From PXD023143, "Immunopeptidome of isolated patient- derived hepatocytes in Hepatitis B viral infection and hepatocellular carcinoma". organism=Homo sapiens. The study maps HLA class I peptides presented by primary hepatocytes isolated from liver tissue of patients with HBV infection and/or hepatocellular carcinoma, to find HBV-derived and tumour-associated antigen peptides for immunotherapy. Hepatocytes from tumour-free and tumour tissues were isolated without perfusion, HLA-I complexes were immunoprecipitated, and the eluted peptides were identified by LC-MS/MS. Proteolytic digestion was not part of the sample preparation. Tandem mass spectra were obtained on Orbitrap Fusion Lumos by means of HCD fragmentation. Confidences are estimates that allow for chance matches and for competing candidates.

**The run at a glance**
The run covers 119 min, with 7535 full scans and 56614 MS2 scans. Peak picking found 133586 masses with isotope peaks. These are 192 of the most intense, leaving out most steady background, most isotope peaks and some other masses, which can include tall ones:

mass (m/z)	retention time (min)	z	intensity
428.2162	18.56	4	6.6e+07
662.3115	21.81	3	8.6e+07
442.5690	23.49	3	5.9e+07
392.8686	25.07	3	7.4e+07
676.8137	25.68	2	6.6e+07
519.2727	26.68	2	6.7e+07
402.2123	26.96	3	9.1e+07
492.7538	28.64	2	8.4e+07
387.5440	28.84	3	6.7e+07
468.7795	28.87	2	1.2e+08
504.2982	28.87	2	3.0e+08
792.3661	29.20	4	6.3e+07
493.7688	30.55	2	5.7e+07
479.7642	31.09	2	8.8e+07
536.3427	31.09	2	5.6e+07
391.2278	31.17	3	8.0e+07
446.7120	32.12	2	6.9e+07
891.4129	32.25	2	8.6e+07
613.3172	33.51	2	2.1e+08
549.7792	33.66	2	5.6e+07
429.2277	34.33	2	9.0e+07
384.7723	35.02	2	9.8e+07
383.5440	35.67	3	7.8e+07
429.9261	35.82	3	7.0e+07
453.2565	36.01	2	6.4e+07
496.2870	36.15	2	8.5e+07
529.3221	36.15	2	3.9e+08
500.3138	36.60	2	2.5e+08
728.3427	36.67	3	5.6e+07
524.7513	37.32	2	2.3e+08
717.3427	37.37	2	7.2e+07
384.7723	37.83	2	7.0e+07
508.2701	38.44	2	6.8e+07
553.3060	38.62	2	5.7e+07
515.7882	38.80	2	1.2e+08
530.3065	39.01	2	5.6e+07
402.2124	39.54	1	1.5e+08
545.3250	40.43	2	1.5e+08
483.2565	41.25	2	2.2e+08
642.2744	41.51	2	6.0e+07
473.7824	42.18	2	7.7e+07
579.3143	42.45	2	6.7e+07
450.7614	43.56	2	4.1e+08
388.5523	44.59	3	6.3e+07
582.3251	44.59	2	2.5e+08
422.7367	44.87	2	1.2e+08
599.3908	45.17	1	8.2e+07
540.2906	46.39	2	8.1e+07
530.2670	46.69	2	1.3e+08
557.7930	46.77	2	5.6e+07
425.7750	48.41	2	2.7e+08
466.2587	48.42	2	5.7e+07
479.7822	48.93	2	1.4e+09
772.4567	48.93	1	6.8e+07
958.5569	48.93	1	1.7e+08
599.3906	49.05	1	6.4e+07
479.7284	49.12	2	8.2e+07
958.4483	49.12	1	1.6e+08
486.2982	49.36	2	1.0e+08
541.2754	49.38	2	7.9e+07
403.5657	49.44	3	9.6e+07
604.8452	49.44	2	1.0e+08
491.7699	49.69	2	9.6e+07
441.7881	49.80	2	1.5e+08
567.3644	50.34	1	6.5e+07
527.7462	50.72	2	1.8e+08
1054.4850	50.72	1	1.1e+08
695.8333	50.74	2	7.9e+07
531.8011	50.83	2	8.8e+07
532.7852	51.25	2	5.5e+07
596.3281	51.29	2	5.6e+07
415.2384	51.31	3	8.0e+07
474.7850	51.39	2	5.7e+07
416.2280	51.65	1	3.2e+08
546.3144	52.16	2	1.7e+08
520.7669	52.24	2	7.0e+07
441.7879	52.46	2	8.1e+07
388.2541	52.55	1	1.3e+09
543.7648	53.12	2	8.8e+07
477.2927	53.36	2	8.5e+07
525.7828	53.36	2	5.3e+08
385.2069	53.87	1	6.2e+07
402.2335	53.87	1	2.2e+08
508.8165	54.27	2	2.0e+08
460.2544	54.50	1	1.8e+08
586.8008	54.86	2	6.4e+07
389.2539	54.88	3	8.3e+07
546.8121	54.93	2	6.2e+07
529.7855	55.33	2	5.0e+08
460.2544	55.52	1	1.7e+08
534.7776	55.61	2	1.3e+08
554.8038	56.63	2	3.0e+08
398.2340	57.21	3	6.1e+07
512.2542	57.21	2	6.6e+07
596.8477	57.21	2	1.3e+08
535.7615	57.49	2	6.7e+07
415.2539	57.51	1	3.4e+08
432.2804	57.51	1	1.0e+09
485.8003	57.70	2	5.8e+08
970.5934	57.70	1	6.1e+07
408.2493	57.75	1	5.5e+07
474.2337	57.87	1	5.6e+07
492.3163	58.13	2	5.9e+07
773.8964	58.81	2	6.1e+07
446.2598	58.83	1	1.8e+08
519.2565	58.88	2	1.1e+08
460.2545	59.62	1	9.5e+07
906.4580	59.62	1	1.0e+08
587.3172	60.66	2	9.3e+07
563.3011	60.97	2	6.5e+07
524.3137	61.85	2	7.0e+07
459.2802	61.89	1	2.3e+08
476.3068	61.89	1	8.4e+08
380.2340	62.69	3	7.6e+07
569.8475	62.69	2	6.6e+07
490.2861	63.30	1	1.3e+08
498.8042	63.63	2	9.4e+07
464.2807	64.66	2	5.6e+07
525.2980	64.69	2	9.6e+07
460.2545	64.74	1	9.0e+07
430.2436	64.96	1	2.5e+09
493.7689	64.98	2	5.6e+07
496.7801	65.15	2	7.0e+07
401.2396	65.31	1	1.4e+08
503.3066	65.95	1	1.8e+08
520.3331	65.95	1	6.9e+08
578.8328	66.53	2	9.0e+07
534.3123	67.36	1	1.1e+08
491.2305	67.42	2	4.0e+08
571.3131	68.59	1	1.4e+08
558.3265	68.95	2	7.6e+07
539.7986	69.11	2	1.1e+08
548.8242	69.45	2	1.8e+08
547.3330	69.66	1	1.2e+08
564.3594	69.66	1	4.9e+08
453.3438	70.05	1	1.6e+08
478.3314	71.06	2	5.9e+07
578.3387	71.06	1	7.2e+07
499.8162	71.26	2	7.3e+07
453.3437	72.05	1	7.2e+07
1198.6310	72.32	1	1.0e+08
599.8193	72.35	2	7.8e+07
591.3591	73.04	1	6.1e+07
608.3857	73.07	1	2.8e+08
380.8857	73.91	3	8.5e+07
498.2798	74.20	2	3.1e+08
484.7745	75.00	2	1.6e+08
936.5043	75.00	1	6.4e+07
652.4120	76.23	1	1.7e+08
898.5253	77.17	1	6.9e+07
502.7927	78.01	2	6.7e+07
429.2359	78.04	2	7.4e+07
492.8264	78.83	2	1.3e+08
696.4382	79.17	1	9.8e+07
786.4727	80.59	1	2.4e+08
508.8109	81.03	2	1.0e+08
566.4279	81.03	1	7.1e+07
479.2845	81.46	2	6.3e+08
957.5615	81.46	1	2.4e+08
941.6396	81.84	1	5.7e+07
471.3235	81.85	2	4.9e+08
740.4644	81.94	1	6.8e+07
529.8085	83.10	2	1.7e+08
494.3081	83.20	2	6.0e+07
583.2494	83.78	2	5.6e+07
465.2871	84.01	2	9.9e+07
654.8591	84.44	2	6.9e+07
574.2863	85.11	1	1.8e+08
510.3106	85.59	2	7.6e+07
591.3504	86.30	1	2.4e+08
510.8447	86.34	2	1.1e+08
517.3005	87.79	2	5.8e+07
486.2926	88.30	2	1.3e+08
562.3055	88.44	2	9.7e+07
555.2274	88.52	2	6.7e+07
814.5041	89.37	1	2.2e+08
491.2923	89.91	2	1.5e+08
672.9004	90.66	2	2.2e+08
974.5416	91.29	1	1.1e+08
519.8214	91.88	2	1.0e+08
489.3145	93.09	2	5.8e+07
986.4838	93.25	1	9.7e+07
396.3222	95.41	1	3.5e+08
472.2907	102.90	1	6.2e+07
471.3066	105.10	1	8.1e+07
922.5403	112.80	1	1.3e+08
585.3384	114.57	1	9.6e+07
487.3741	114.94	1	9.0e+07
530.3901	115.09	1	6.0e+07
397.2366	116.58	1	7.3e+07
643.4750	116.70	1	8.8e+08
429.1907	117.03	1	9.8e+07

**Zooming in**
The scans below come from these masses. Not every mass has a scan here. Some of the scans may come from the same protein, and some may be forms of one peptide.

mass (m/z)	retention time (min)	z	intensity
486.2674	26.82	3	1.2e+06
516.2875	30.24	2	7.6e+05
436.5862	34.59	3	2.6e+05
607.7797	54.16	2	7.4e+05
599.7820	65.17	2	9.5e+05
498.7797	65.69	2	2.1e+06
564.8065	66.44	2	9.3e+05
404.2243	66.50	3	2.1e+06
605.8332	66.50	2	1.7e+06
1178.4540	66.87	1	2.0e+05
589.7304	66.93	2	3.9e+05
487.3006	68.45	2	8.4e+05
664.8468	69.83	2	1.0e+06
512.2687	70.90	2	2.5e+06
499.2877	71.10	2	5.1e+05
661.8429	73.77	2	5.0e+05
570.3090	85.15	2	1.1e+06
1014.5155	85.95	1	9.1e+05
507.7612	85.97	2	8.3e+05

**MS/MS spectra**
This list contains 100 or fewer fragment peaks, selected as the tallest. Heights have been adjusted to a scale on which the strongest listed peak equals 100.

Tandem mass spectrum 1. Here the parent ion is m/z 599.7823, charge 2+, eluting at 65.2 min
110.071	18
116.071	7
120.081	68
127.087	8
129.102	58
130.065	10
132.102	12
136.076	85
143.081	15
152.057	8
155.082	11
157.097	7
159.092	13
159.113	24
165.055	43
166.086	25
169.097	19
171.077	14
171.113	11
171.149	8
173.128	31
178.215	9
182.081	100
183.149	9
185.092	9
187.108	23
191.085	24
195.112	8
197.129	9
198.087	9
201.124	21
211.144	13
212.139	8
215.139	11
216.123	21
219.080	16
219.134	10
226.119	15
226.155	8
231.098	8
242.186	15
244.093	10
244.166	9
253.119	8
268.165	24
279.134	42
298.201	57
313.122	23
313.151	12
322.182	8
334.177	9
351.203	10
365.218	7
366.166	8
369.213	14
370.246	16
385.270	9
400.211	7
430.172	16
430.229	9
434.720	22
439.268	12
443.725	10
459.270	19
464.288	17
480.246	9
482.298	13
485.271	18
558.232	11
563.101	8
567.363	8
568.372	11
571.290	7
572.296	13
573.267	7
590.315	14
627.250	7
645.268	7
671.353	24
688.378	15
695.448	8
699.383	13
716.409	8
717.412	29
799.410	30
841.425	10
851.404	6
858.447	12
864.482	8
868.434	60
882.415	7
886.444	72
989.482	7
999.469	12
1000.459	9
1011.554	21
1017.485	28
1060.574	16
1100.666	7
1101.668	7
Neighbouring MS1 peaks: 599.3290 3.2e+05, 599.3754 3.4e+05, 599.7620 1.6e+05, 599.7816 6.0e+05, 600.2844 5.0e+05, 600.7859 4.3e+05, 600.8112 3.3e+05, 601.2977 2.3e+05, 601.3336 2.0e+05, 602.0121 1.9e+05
Assigned peaks:
Imm-Y 136.076
Imm-W 159.092
y1 182.081
b2 242.186
y2 313.122
b3 370.246
b6(2+) 400.211
internal QDW 430.172
b7-H2O(2+) 434.720
b7(2+) 443.725
b4 485.271
internal QDWQ 558.232
b5 671.353
b6 799.410
a7 858.447
b7-H2O 868.434
b7 886.444
b8-H2O 999.469
b8-NH3 1000.459
b8 1017.485
Putative peptide: KIQDWQSMY - confident
Source protein: WASH complex subunit 5 (WASHC5, Q12768)

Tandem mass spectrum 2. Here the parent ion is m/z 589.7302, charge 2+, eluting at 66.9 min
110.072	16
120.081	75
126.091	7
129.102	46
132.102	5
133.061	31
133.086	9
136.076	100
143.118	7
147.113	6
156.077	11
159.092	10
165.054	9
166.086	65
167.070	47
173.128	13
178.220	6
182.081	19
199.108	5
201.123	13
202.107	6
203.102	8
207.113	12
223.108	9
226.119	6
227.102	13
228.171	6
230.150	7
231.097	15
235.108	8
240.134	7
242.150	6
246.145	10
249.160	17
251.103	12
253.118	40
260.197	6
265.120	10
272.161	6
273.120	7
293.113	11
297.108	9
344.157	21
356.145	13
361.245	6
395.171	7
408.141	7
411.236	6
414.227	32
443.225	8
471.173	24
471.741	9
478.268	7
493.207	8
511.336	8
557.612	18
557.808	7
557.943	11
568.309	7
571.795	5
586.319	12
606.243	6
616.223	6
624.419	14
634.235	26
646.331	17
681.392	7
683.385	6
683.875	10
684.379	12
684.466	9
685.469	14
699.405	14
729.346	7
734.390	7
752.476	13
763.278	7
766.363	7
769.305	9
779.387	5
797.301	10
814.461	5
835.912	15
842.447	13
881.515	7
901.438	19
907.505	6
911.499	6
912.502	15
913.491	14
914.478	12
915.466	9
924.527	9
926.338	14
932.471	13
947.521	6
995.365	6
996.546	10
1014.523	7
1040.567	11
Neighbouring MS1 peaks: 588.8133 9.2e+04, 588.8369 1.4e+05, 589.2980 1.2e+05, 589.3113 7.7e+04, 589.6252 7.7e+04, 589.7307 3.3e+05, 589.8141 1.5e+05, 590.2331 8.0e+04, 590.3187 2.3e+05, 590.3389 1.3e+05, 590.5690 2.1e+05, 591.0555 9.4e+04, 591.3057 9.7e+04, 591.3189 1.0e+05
Assigned peaks:
Imm-F 120.081
Imm-Y 136.076
y1 166.086
y2-H2O 235.108
y2 253.118
internal PEE 356.145
internal EDY 408.141
internal PEED 471.173
a5 606.243
b5-H2O 616.223
b5 634.235
internal PEEDYE 763.278
a6 769.305
b6 797.301
b7 926.338
b8-H2O 995.365
Putative peptide: YPEEDYESF - confident
Source protein: DENN domain-containing protein 4C (DENND4C, Q5VZ89)

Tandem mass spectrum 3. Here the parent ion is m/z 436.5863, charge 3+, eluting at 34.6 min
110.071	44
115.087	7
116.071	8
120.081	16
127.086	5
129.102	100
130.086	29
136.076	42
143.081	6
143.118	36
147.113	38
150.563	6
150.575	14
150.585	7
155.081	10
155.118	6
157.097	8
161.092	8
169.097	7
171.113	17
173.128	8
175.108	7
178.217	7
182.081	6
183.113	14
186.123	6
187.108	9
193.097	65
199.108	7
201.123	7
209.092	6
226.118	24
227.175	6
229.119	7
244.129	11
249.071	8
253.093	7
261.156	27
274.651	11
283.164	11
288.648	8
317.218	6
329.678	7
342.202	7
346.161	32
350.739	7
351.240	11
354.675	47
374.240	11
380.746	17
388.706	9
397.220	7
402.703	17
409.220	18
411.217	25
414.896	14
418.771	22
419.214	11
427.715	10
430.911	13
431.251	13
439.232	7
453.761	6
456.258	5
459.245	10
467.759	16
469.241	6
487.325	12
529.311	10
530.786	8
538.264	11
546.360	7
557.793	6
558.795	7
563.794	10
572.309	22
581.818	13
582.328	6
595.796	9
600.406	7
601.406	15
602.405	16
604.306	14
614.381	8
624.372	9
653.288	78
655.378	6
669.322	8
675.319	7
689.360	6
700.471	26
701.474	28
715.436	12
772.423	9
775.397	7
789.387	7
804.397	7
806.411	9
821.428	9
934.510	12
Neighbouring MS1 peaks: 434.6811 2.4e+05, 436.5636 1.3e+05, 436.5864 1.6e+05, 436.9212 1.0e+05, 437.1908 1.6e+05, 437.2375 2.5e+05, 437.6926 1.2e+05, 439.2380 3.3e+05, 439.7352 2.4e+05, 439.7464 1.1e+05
Assigned peaks:
Imm-H 110.071
b2-H2O(2+) 120.081
y1-H2O 129.102
y1-NH3 130.086
y1 147.113
y2-NH3 244.129
y2 261.156
b5-NH3(2+) 288.648
internal DLL 342.202
b6-NH3(2+) 346.161
b6(2+) 354.675
y3 374.240
b7-NH3(2+) 402.703
b7(2+) 411.217
precursor-NH3(3+) 430.911
b4-NH3 439.232
y8-NH3(2+) 453.761
b4 456.258
b8-NH3(2+) 459.245
b8(2+) 467.759
y4 487.325
y10-NH3(2+) 581.818
y5 600.406
y6 715.436
b7-NH3 804.397
b7 821.428
b8 934.510
Putative peptide: KQQAHDLLINK - confident
Source protein: Signal transducer and activator of transcription 5B (STAT5B, P51692) (or a close relative)

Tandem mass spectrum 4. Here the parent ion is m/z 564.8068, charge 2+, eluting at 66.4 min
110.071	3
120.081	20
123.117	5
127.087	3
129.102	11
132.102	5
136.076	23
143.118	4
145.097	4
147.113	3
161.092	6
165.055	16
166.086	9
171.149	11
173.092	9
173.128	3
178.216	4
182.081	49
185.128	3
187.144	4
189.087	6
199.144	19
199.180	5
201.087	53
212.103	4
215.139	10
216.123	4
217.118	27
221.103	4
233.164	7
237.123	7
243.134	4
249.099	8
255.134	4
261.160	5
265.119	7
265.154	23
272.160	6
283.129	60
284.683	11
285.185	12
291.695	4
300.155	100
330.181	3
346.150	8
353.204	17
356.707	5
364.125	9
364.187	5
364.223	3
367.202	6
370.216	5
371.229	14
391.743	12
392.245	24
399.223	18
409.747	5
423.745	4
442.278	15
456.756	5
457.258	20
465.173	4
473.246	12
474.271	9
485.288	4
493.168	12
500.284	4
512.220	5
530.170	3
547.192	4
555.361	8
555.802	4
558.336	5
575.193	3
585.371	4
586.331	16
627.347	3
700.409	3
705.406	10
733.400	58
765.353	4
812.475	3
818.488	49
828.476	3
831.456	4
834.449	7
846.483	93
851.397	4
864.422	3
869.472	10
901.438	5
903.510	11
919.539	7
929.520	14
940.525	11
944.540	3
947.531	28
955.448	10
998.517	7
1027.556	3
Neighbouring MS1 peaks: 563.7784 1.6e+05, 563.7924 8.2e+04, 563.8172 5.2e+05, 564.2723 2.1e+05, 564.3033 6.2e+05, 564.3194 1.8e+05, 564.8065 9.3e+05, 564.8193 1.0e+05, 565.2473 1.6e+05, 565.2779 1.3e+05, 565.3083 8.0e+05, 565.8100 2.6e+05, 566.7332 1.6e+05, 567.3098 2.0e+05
Assigned peaks:
Imm-F 120.081
Imm-Y 136.076
a2 161.092
y1 182.081
b2 189.087
y2-H2O 265.119
y2 283.129
b6(2+) 367.202
b7(2+) 423.745
b4 473.246
b8(2+) 474.271
precursor-H2O(2+) 555.802
a5 558.336
b5 586.331
a6 705.406
b6 733.400
a7 818.488
b7-H2O 828.476
b7 846.483
a8 919.539
b8-H2O 929.520
y7 940.525
b8 947.531
y8 1027.556
Putative peptide: TSQRIFITY - confident
Source protein: DENN domain-containing protein 4C (DENND4C, Q5VZ89)

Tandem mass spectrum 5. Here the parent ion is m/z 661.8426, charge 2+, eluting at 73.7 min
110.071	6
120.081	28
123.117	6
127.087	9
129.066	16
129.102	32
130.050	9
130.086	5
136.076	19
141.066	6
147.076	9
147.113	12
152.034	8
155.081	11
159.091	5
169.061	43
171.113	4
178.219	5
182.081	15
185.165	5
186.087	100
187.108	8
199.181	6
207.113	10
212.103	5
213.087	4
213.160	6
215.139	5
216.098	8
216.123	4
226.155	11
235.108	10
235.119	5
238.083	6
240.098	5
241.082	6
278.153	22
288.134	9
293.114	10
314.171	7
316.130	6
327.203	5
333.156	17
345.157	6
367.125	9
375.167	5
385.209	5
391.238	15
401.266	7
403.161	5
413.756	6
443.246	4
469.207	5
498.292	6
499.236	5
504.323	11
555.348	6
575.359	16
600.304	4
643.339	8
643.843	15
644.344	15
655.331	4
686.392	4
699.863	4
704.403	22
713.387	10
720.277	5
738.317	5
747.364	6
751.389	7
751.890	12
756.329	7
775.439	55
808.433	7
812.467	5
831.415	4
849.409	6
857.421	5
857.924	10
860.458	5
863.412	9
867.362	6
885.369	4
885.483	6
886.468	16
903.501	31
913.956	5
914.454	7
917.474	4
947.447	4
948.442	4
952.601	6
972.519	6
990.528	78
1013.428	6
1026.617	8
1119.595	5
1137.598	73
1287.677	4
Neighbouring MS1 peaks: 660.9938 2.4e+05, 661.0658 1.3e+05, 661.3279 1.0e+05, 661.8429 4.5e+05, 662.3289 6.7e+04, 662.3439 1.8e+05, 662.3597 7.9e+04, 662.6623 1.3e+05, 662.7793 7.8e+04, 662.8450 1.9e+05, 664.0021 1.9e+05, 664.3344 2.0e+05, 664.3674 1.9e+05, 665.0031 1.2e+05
Assigned peaks:
Imm-F 120.081
y1-H2O 129.102
y1-NH3 130.086
y1 147.113
b2-NH3 169.061
b2 186.087
internal FS-CO 207.113
internal SQ 216.098
internal FS 235.108
y2 278.153
internal EAL 314.171
b3-NH3 316.130
b3 333.156
internal AEAL 385.209
y3 391.238
b4-NH3 403.161
y8-H2O(2+) 443.246
y4 504.323
y5 575.359
y6-H2O 686.392
y6 704.403
y7 775.439
y8-H2O 885.483
y8-NH3 886.468
y8 903.501
y9-H2O 972.519
y9 990.528
y10-H2O 1119.595
y10 1137.598
Putative peptide: GQFSQAEALLMK - confident
Source protein: 12S rRNA N(4)-cytidine methyltransferase METTL15 (METTL15, A6NJ78) (or a close relative)

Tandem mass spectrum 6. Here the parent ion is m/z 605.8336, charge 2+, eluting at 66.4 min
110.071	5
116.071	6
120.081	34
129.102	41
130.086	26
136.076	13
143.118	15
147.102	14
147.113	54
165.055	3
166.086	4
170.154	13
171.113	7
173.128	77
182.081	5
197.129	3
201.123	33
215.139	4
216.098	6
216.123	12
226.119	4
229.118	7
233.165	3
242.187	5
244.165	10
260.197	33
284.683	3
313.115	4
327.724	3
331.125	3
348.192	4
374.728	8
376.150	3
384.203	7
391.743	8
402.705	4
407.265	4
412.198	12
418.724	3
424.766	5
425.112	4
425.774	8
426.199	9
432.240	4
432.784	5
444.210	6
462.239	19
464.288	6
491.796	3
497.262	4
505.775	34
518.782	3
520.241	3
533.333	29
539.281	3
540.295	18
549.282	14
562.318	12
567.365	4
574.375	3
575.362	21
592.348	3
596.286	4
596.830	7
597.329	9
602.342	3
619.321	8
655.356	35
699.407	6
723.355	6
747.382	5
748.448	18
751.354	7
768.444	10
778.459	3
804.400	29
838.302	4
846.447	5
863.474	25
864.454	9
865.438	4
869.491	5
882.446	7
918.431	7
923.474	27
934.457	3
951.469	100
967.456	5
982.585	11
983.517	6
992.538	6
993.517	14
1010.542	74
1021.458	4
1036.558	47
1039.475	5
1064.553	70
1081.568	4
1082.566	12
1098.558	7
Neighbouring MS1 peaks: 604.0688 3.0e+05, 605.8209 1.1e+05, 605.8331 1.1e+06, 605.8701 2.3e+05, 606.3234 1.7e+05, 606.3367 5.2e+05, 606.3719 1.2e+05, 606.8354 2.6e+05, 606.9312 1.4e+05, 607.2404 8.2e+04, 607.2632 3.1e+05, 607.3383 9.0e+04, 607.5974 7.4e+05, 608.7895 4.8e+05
Assigned peaks:
Imm-F 120.081
y1-H2O 129.102
y1-NH3 130.086
y1 147.113
a2 173.128
b2 201.123
y2-H2O 242.187
y2 260.197
b3 348.192
y6(2+) 374.728
b7(2+) 402.705
y3 407.265
y7(2+) 432.240
y4 464.288
y8-NH3(2+) 497.262
y8(2+) 505.775
y9(2+) 562.318
y5 592.348
precursor-H2O(2+) 596.830
precursor-H2O(2+) iso1 597.329
b5 619.321
b6 747.382
y6 748.448
b7 804.400
y7-NH3 846.447
y7 863.474
a8 923.474
b8 951.469
y8-H2O 992.538
y8-NH3 993.517
y8 1010.542
a9 1036.558
b9 1064.553
Putative peptide: SLFDRQGFLK - confident
Source protein: DENN domain-containing protein 4C (DENND4C, Q5VZ89)

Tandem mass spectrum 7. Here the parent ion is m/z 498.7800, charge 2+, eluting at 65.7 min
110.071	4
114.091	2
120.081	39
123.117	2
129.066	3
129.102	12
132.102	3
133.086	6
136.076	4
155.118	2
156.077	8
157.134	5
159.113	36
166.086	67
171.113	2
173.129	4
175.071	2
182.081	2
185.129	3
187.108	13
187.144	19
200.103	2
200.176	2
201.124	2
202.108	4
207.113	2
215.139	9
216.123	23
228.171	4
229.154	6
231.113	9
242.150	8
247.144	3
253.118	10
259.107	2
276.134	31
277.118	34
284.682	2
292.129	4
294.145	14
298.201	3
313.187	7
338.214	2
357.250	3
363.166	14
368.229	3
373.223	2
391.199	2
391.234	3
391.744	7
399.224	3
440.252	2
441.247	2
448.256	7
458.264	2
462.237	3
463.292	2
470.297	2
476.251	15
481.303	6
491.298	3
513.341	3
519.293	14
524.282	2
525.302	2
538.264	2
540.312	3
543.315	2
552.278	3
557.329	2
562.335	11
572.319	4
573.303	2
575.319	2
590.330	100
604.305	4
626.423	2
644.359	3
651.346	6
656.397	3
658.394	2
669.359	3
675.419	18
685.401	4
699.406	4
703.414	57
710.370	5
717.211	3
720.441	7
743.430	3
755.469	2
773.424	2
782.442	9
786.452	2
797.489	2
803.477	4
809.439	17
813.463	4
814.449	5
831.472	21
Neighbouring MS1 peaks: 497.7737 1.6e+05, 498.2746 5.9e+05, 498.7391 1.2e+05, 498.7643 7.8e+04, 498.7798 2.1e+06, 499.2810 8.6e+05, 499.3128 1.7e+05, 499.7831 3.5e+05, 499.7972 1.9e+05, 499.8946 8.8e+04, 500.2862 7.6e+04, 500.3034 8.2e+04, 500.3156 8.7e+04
Assigned peaks:
Imm-F 120.081
internal GA 129.066
Imm-Y 136.076
internal AI-CO 157.134
y1 166.086
internal AI 185.129
internal GAA 200.103
a2 200.176
b2 228.171
internal IQ 242.150
y2-H2O 276.134
y2-NH3 277.118
internal YGA 292.129
y2 294.145
internal AIQ 313.187
internal YGAA 363.166
b3-H2O 373.223
internal VYGA 391.199
b3 391.234
b4 448.256
a5 491.298
b5 519.293
a6 562.335
b6-H2O 572.319
b6-NH3 573.303
b6 590.330
a7 675.419
b7-H2O 685.401
b7 703.414
a8 803.477
b8-H2O 813.463
b8-NH3 814.449
b8 831.472
Putative peptide: KVYGAAIQF - likely; KVYGAALQF - unlikely
The I/L forms fit the peaks equally well.
Source protein: DENN domain-containing protein 4C (DENND4C, Q5VZ89) (or a close relative)
Looks chimeric with: SVVKELSSF, 2+, precursor 498.27. Ions: b2 187.108, y2 253.118, b5 543.315, b6 656.397, y6 710.370, b7 743.430, y7 809.439

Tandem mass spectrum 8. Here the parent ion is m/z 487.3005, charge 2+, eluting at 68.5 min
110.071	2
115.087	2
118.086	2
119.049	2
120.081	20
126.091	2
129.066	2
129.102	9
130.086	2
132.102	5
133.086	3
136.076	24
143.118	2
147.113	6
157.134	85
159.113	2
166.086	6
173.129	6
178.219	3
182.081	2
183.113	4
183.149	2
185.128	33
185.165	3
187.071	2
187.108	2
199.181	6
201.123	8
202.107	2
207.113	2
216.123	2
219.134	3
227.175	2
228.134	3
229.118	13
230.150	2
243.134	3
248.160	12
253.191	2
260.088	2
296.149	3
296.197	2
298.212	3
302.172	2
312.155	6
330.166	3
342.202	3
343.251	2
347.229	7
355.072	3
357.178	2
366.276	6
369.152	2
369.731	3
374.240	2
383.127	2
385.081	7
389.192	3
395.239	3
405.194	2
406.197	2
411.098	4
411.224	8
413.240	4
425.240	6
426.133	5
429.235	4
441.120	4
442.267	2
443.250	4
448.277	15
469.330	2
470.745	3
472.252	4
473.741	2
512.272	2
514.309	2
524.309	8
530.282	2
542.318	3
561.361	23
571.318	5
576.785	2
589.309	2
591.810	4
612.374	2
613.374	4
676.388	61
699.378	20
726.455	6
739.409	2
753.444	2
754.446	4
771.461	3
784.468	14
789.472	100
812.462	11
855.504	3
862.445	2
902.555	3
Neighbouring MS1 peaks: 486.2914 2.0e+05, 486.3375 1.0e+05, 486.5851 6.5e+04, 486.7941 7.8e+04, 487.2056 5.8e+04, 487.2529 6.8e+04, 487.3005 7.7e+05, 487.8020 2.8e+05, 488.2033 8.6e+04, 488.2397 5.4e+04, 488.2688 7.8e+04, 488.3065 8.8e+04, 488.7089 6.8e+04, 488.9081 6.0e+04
Assigned peaks:
y1 132.102
a2 157.134
internal IS-CO 173.129
internal IS-H2O 183.113
b2 185.128
internal IL-CO 199.181
internal IS 201.123
internal IL 227.175
internal LD 229.118
internal KT 230.150
b3 298.212
internal ILD 342.202
y7(2+) 395.239
b4 413.240
internal LDIS 429.235
y4 448.277
y5 561.361
y6 676.388
y7-H2O 771.461
y7 789.472
y8 902.555
Putative peptide: AILDISKTI - probable
Source protein: Protein phosphatase 1 regulatory subunit 26 (PPP1R26, Q5T8A7)

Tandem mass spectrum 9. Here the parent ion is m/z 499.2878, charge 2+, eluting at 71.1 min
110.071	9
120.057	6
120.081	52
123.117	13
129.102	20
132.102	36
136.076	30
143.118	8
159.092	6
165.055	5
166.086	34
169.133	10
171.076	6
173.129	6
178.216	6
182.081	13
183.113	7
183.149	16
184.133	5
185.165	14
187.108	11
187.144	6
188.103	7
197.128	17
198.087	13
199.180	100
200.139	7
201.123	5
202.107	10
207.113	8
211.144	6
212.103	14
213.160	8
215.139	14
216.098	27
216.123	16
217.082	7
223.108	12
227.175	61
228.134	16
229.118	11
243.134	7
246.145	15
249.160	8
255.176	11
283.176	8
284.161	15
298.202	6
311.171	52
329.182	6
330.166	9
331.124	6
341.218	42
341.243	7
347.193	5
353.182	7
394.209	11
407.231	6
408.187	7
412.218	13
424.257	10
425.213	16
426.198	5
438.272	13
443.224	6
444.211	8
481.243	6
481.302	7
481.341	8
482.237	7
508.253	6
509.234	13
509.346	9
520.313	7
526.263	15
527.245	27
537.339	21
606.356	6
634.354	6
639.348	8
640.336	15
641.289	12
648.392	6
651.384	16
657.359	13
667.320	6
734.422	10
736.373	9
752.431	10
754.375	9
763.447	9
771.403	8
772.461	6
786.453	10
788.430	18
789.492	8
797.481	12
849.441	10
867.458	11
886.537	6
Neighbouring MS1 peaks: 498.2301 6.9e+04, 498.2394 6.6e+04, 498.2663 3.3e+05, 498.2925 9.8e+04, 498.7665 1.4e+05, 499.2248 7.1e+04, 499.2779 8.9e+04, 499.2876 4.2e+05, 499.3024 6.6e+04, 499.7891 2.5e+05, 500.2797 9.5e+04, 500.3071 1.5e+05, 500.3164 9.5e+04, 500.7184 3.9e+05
Assigned peaks:
y1 132.102
a2 199.180
b2 227.175
y2-H2O 228.134
y2-NH3 229.118
y2 246.145
internal NPV 311.171
y3-H2O 329.182
y3-NH3 330.166
b3 341.218
y3 347.193
internal PVNT 412.218
internal LNPV 424.257
internal NPVN 425.213
b4 438.272
y4-H2O 443.224
y4-NH3 444.211
a5 509.346
b5-NH3 520.313
internal PVNTN 526.263
b5 537.339
b6-NH3 634.354
y6-H2O 639.348
y6-NH3 640.336
b6 651.384
y6 657.359
b7-H2O 734.422
b7 752.431
y7-NH3 754.375
y7 771.403
b8-NH3 849.441
y8-NH3 867.458
Putative peptide: ILNPVNTNL - confident
Source protein: Kinesin-like protein KIF13B (KIF13B, Q9NQT8)

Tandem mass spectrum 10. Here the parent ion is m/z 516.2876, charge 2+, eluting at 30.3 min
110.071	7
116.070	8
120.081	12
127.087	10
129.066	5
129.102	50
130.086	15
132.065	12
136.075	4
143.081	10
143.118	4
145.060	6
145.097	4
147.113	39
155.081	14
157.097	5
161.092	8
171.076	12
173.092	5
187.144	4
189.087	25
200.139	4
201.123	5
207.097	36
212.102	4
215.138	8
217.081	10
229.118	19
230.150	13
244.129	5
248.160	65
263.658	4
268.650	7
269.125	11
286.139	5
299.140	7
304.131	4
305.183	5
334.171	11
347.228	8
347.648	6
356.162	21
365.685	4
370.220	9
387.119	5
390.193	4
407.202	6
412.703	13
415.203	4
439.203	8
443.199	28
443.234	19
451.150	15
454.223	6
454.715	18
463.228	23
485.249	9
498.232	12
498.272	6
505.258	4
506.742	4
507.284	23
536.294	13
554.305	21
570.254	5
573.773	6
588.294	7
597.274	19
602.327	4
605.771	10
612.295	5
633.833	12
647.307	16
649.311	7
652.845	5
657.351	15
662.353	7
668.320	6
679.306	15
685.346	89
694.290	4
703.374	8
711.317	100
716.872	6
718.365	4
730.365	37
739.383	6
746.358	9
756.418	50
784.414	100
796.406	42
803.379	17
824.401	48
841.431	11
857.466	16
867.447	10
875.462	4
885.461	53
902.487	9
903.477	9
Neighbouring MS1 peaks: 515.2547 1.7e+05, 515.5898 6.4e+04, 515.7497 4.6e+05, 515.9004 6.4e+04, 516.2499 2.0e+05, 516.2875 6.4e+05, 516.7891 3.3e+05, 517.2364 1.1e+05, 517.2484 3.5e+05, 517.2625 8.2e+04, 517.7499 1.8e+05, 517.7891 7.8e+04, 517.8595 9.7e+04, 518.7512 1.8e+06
Assigned peaks:
y1-H2O 129.102
y1-NH3 130.086
y1 147.113
y2-H2O 230.150
y2 248.160
b5-H2O(2+) 268.650
b6-H2O(2+) 334.171
y3 347.228
b3 370.220
internal PSMV 415.203
b8(2+) 443.234
precursor-H2O(2+) 507.284
b5-H2O 536.294
b5 554.305
a6 657.351
y6 662.353
b6-NH3 668.320
b6 685.346
a7 756.418
b7 784.414
a8 857.466
b8-H2O 867.447
y8 875.462
b8 885.461
Putative peptide: RVNPSMVTK - confident
Source protein: WASH complex subunit 5 (WASHC5, Q12768)

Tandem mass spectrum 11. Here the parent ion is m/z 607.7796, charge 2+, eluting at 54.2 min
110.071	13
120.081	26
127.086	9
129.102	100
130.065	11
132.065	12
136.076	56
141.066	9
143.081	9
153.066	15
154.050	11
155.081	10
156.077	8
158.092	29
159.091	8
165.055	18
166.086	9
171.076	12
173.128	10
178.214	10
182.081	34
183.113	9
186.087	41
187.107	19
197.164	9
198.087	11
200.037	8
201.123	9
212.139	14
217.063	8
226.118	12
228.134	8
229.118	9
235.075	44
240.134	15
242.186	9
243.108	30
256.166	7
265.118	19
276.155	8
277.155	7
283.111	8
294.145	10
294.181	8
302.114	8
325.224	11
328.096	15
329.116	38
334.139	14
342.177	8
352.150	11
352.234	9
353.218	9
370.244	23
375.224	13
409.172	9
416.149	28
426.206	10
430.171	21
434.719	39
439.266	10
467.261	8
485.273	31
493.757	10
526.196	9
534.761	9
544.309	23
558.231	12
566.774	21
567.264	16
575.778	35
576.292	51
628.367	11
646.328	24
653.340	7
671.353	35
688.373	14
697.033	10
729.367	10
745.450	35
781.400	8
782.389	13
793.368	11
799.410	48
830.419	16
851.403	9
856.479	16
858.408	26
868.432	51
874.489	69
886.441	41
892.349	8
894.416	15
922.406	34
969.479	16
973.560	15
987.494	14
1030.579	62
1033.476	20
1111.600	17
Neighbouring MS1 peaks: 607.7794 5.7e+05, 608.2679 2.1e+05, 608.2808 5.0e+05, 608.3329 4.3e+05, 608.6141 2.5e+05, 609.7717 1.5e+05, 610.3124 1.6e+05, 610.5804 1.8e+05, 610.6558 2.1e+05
Compared with scan 1, the neutral mass is about 15.99 Da heavier. Shared peaks include that scan's b2, b3, b4, b5, b6, b7 and y1. Moved by the same mass: scan 1's b8 to 1033.476, y2 to 329.116.
Assigned peaks:
Imm-Y 136.076
Imm-W 159.091
y1 182.081
b2 242.186
y2-CH4SO 265.118
y2 329.116
y3-CH4SO 352.150
b3-H2O 352.234
b3-NH3 353.218
b3 370.244
y3 416.149
internal QDW 430.171
b7-H2O(2+) 434.719
b4-H2O 467.261
b4 485.273
y4-H2O 526.196
internal QDWQ 558.231
precursor-CH4SO(2+) 575.778
b5-H2O 653.340
b5 671.353
b6-H2O 781.400
b6-NH3 782.389
b6 799.410
b7-H2O 868.432
b7 886.441
b8-CH4SO 969.479
b8 1033.476
Putative peptide: KIQDWQSM(ox)Y - confident
Source protein: WASH complex subunit 5 (WASHC5, Q12768)
Looks chimeric with: NAGVEGSLIVEK, 2+, precursor 608.33. Ions: b2 186.087, b3 243.108, y2 276.155, b4 342.177, y3 375.224, y7 745.450, y8 874.489, y9 973.560, y10 1030.579

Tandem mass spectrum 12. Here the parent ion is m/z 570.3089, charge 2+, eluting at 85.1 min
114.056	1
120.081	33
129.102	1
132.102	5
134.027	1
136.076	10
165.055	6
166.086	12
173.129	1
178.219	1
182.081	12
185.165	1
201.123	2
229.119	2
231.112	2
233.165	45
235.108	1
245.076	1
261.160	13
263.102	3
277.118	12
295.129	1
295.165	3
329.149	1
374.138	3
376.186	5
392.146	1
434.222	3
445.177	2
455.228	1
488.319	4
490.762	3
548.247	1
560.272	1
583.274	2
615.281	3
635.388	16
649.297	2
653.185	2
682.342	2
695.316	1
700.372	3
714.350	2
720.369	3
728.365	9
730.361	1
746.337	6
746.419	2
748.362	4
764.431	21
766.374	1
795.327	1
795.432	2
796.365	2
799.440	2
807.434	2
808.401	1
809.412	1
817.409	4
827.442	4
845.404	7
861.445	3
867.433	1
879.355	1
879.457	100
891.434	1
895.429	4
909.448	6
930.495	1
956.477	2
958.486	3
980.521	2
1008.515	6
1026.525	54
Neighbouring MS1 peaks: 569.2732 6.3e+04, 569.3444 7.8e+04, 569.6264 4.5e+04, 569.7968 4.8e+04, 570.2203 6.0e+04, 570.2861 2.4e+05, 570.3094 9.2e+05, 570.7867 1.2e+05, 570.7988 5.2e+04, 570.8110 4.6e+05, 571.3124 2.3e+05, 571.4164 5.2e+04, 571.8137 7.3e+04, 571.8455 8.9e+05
Assigned peaks:
Imm-F 120.081
y1 132.102
internal TV-CO 173.129
internal TV 201.123
a2 233.165
internal FD-CO 235.108
internal DE 245.076
b2 261.160
internal FD 263.102
internal EF 277.118
internal FDE-H2O 374.138
b3 376.186
internal FDE 392.146
b7(2+) 455.228
y4 488.319
internal DEFR 548.247
y5 635.388
y6-H2O 746.419
y6 764.431
b6 808.401
y7-H2O 861.445
y7 879.457
b7-H2O 891.434
b7 909.448
a8 980.521
b8 1008.515
y8 1026.525
Putative peptide: IFDEFRTVL - confident
Source protein: WASH complex subunit 5 (WASHC5, Q12768)

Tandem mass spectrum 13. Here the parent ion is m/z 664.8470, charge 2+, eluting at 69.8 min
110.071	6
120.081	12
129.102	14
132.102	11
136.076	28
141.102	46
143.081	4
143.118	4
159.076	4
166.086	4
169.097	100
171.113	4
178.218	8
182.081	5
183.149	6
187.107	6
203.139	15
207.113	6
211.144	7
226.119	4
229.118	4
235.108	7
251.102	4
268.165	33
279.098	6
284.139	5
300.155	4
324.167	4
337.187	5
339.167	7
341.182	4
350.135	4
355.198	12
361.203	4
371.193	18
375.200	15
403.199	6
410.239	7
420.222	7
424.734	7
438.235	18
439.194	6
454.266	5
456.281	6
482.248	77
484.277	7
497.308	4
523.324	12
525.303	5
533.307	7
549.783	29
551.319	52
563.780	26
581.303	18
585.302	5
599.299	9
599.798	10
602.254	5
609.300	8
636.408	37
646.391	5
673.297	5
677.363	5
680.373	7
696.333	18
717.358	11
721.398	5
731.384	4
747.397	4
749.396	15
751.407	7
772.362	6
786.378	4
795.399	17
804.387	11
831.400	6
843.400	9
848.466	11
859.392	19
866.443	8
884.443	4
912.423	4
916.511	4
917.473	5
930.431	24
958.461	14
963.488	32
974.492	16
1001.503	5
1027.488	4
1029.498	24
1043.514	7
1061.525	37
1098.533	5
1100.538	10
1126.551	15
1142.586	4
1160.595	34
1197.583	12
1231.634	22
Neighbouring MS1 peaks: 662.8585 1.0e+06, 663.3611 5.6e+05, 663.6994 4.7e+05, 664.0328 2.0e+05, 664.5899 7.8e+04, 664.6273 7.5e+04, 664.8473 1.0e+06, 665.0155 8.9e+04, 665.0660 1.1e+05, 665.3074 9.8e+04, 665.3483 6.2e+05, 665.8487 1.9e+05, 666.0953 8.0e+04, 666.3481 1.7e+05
Assigned peaks:
Imm-H 110.071
y1 132.102
Imm-Y 136.076
a2 141.102
internal AV-CO 143.118
b2 169.097
internal AV 171.113
internal VS 187.107
y2 203.139
internal YA-CO 207.113
internal YA 235.108
internal DY-CO 251.102
b3 268.165
internal DY 279.098
internal SHV 324.167
b4-H2O 337.187
internal DYA 350.135
b4 355.198
b8(2+) 375.200
b9(2+) 424.734
internal SHVD 439.194
b10(2+) 482.248
a6 497.308
b6 525.303
b11(2+) 563.780
b12(2+) 599.299
b12(2+) iso1 599.798
y6 717.358
a8 721.398
b8-H2O 731.384
b8 749.396
y7-H2O 786.378
y7 804.387
b9 848.466
y8 917.473
b10 963.488
y9 974.492
y10-H2O 1043.514
y10 1061.525
b11 1126.551
y11-H2O 1142.586
y11 1160.595
b12 1197.583
y12 1231.634
Putative peptide: PAVSGLSHVDYAL - confident
Source protein: Acyl-CoA dehydrogenase family member 11 (ACAD11, Q709F0)

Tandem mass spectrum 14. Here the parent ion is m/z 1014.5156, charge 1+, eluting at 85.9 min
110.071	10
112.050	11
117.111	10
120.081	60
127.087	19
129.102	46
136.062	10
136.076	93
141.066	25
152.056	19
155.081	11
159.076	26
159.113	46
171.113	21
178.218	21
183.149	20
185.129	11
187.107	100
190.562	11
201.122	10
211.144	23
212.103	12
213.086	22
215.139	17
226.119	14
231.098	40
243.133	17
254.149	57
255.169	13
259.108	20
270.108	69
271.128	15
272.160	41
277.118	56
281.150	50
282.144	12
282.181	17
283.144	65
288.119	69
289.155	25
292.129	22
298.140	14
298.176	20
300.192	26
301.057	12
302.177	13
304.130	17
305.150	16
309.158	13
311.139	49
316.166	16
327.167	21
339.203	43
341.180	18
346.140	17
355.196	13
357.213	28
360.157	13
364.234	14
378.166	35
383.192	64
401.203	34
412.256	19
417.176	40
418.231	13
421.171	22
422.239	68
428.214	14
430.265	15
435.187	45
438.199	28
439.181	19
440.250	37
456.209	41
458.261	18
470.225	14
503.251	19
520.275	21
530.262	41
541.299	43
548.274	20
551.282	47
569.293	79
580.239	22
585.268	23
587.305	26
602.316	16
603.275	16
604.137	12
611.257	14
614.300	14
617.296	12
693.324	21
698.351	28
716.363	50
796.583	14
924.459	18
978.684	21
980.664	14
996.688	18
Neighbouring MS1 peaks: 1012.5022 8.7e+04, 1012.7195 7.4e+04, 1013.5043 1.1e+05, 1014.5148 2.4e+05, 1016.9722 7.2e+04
Assigned peaks:
Imm-F 120.081
Imm-Y 136.076
a2 159.113
b2 187.107
internal IGT-H2O 254.149
internal GTE-H2O 270.108
internal IGT 272.160
y2 281.150
internal GTE 288.119
b3 300.192
b4-H2O 339.203
b4 357.213
internal TEF-H2O 360.157
internal TEF 378.166
internal IGTE 401.203
y3 428.214
a5 430.265
internal GTEF 435.187
b5-H2O 440.250
b5 458.261
b6-H2O 569.293
b6 587.305
b7-H2O 716.363
Putative peptide: SVIGTEFYV - confident
Source protein: Acyl-CoA dehydrogenase family member 11 (ACAD11, Q709F0)

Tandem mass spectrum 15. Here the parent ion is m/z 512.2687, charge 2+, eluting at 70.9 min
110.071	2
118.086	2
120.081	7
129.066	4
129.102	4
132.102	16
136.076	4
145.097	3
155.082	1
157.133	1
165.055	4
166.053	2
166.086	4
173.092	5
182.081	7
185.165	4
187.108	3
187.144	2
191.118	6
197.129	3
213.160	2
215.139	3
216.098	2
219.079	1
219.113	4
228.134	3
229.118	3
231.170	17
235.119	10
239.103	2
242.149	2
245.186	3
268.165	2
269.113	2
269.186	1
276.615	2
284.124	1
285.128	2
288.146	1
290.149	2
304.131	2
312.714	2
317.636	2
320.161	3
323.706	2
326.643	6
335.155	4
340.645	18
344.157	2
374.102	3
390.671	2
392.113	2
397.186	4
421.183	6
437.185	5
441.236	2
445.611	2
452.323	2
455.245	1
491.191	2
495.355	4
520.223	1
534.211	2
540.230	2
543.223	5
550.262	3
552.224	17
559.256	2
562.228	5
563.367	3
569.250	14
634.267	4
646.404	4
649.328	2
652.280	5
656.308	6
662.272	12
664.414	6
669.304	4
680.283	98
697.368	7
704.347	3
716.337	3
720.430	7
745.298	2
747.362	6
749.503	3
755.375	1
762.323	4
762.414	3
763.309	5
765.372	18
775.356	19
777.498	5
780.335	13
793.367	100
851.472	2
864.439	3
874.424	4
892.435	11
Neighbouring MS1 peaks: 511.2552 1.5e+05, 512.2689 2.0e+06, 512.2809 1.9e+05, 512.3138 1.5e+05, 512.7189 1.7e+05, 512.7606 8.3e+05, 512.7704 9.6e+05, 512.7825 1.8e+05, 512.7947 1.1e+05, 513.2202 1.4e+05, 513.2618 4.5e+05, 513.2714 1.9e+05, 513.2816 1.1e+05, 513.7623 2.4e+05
Assigned peaks:
Imm-H 110.071
y1 132.102
y2-H2O 213.160
y2 231.170
b2 235.119
internal QL 242.149
b5(2+) 276.615
internal PAD 284.124
b3-H2O 288.146
b6(2+) 340.645
b7(2+) 397.186
b4 421.183
b5-H2O 534.211
internal PADMQ 543.223
b5 552.224
internal PADMQL 656.308
b6-H2O 662.272
b6 680.283
a7 765.372
b7-H2O 775.356
b7 793.367
a8 864.439
b8-H2O 874.424
b8 892.435
Putative peptide: HPADMQLVL - confident
Source protein: Kinesin-like protein KIF13B (KIF13B, Q9NQT8)

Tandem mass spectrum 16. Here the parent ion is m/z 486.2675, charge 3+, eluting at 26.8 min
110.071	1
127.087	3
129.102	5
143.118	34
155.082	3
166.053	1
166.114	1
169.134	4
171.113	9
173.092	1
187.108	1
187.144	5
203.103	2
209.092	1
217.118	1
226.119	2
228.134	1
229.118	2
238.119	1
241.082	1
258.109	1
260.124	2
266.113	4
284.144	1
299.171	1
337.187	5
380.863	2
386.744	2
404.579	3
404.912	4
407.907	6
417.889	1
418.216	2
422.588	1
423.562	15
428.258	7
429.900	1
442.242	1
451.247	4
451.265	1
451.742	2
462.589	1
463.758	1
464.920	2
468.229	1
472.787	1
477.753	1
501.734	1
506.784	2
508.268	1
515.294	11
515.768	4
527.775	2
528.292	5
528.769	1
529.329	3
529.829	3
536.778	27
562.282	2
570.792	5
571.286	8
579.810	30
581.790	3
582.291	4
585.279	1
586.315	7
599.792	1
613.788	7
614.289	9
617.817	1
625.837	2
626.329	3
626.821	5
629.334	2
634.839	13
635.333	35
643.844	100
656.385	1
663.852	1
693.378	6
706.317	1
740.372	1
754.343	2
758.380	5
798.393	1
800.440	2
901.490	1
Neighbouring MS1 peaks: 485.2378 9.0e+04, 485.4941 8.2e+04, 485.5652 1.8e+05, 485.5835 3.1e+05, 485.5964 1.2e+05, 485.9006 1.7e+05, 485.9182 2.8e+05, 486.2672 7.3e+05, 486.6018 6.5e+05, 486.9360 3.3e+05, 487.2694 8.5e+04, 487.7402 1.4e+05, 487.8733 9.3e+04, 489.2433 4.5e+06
Assigned peaks:
y1-H2O 129.102
a2 143.118
b2 171.113
internal VQ 228.134
internal QE 258.109
b3 299.171
y6(2+) 386.744
y7(2+) 451.265
y11(3+) 462.589
y8-NH3(2+) 506.784
y8(2+) 515.294
y9(2+) 579.810
y10-H2O(2+) 634.839
y10-NH3(2+) 635.333
y10(2+) 643.844
y11(2+) 693.378
b7 798.393
Putative peptide: AVQEQEIARREK - confident
Source protein: Flotillin-1 (FLOT1, O75955)

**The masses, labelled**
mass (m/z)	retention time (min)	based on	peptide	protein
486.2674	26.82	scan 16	AVQEQEIARREK	FLOT1
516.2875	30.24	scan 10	RVNPSMVTK	WASHC5
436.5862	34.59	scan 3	KQQAHDLLINK	STAT5B (or a close relative)
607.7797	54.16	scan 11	KIQDWQSM(ox)Y	WASHC5
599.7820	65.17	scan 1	KIQDWQSMY	WASHC5
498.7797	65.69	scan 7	KVYGAAIQF (I or L uncertain)	DENND4C (or a close relative)
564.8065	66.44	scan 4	TSQRIFITY	DENND4C
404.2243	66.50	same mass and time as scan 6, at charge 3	SLFDRQGFLK	DENND4C
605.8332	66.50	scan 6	SLFDRQGFLK	DENND4C
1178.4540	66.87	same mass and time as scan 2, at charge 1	YPEEDYESF	DENND4C
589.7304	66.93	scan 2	YPEEDYESF	DENND4C
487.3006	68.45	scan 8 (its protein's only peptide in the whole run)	AILDISKTI	PPP1R26 (rests on one peptide)
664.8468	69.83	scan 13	PAVSGLSHVDYAL	ACAD11
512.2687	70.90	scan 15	HPADMQLVL	KIF13B
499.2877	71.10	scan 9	ILNPVNTNL	KIF13B
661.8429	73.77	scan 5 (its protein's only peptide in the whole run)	GQFSQAEALLMK	METTL15 (or a close relative) (rests on one peptide)
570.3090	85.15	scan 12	IFDEFRTVL	WASHC5
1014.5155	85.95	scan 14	SVIGTEFYV	ACAD11
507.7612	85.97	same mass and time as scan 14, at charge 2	SVIGTEFYV	ACAD11

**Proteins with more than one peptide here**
- Scans 1, 10, 11 and 12: 3 peptides of WASH complex subunit 5 (WASHC5, Q12768). These scans cover residues 573-581, 793-801 and 1151-1159 of its 1159 residues.
- Scans 2, 4, 6 and 7: 4 peptides of DENN domain-containing protein 4C (DENND4C, Q5VZ89). These scans cover residues 135-143, 215-223, 267-275 and 597-606 of its 1909 residues. 1 of the peptides could also come from a close relative.
- Scans 9 and 15: 2 peptides of Kinesin-like protein KIF13B (KIF13B, Q9NQT8). These scans cover residues 36-44 and 1259-1267 of its 1826 residues.
- Scans 13 and 14: 2 peptides of Acyl-CoA dehydrogenase family member 11 (ACAD11, Q709F0). These scans cover residues 112-120 and 439-451 of its 780 residues.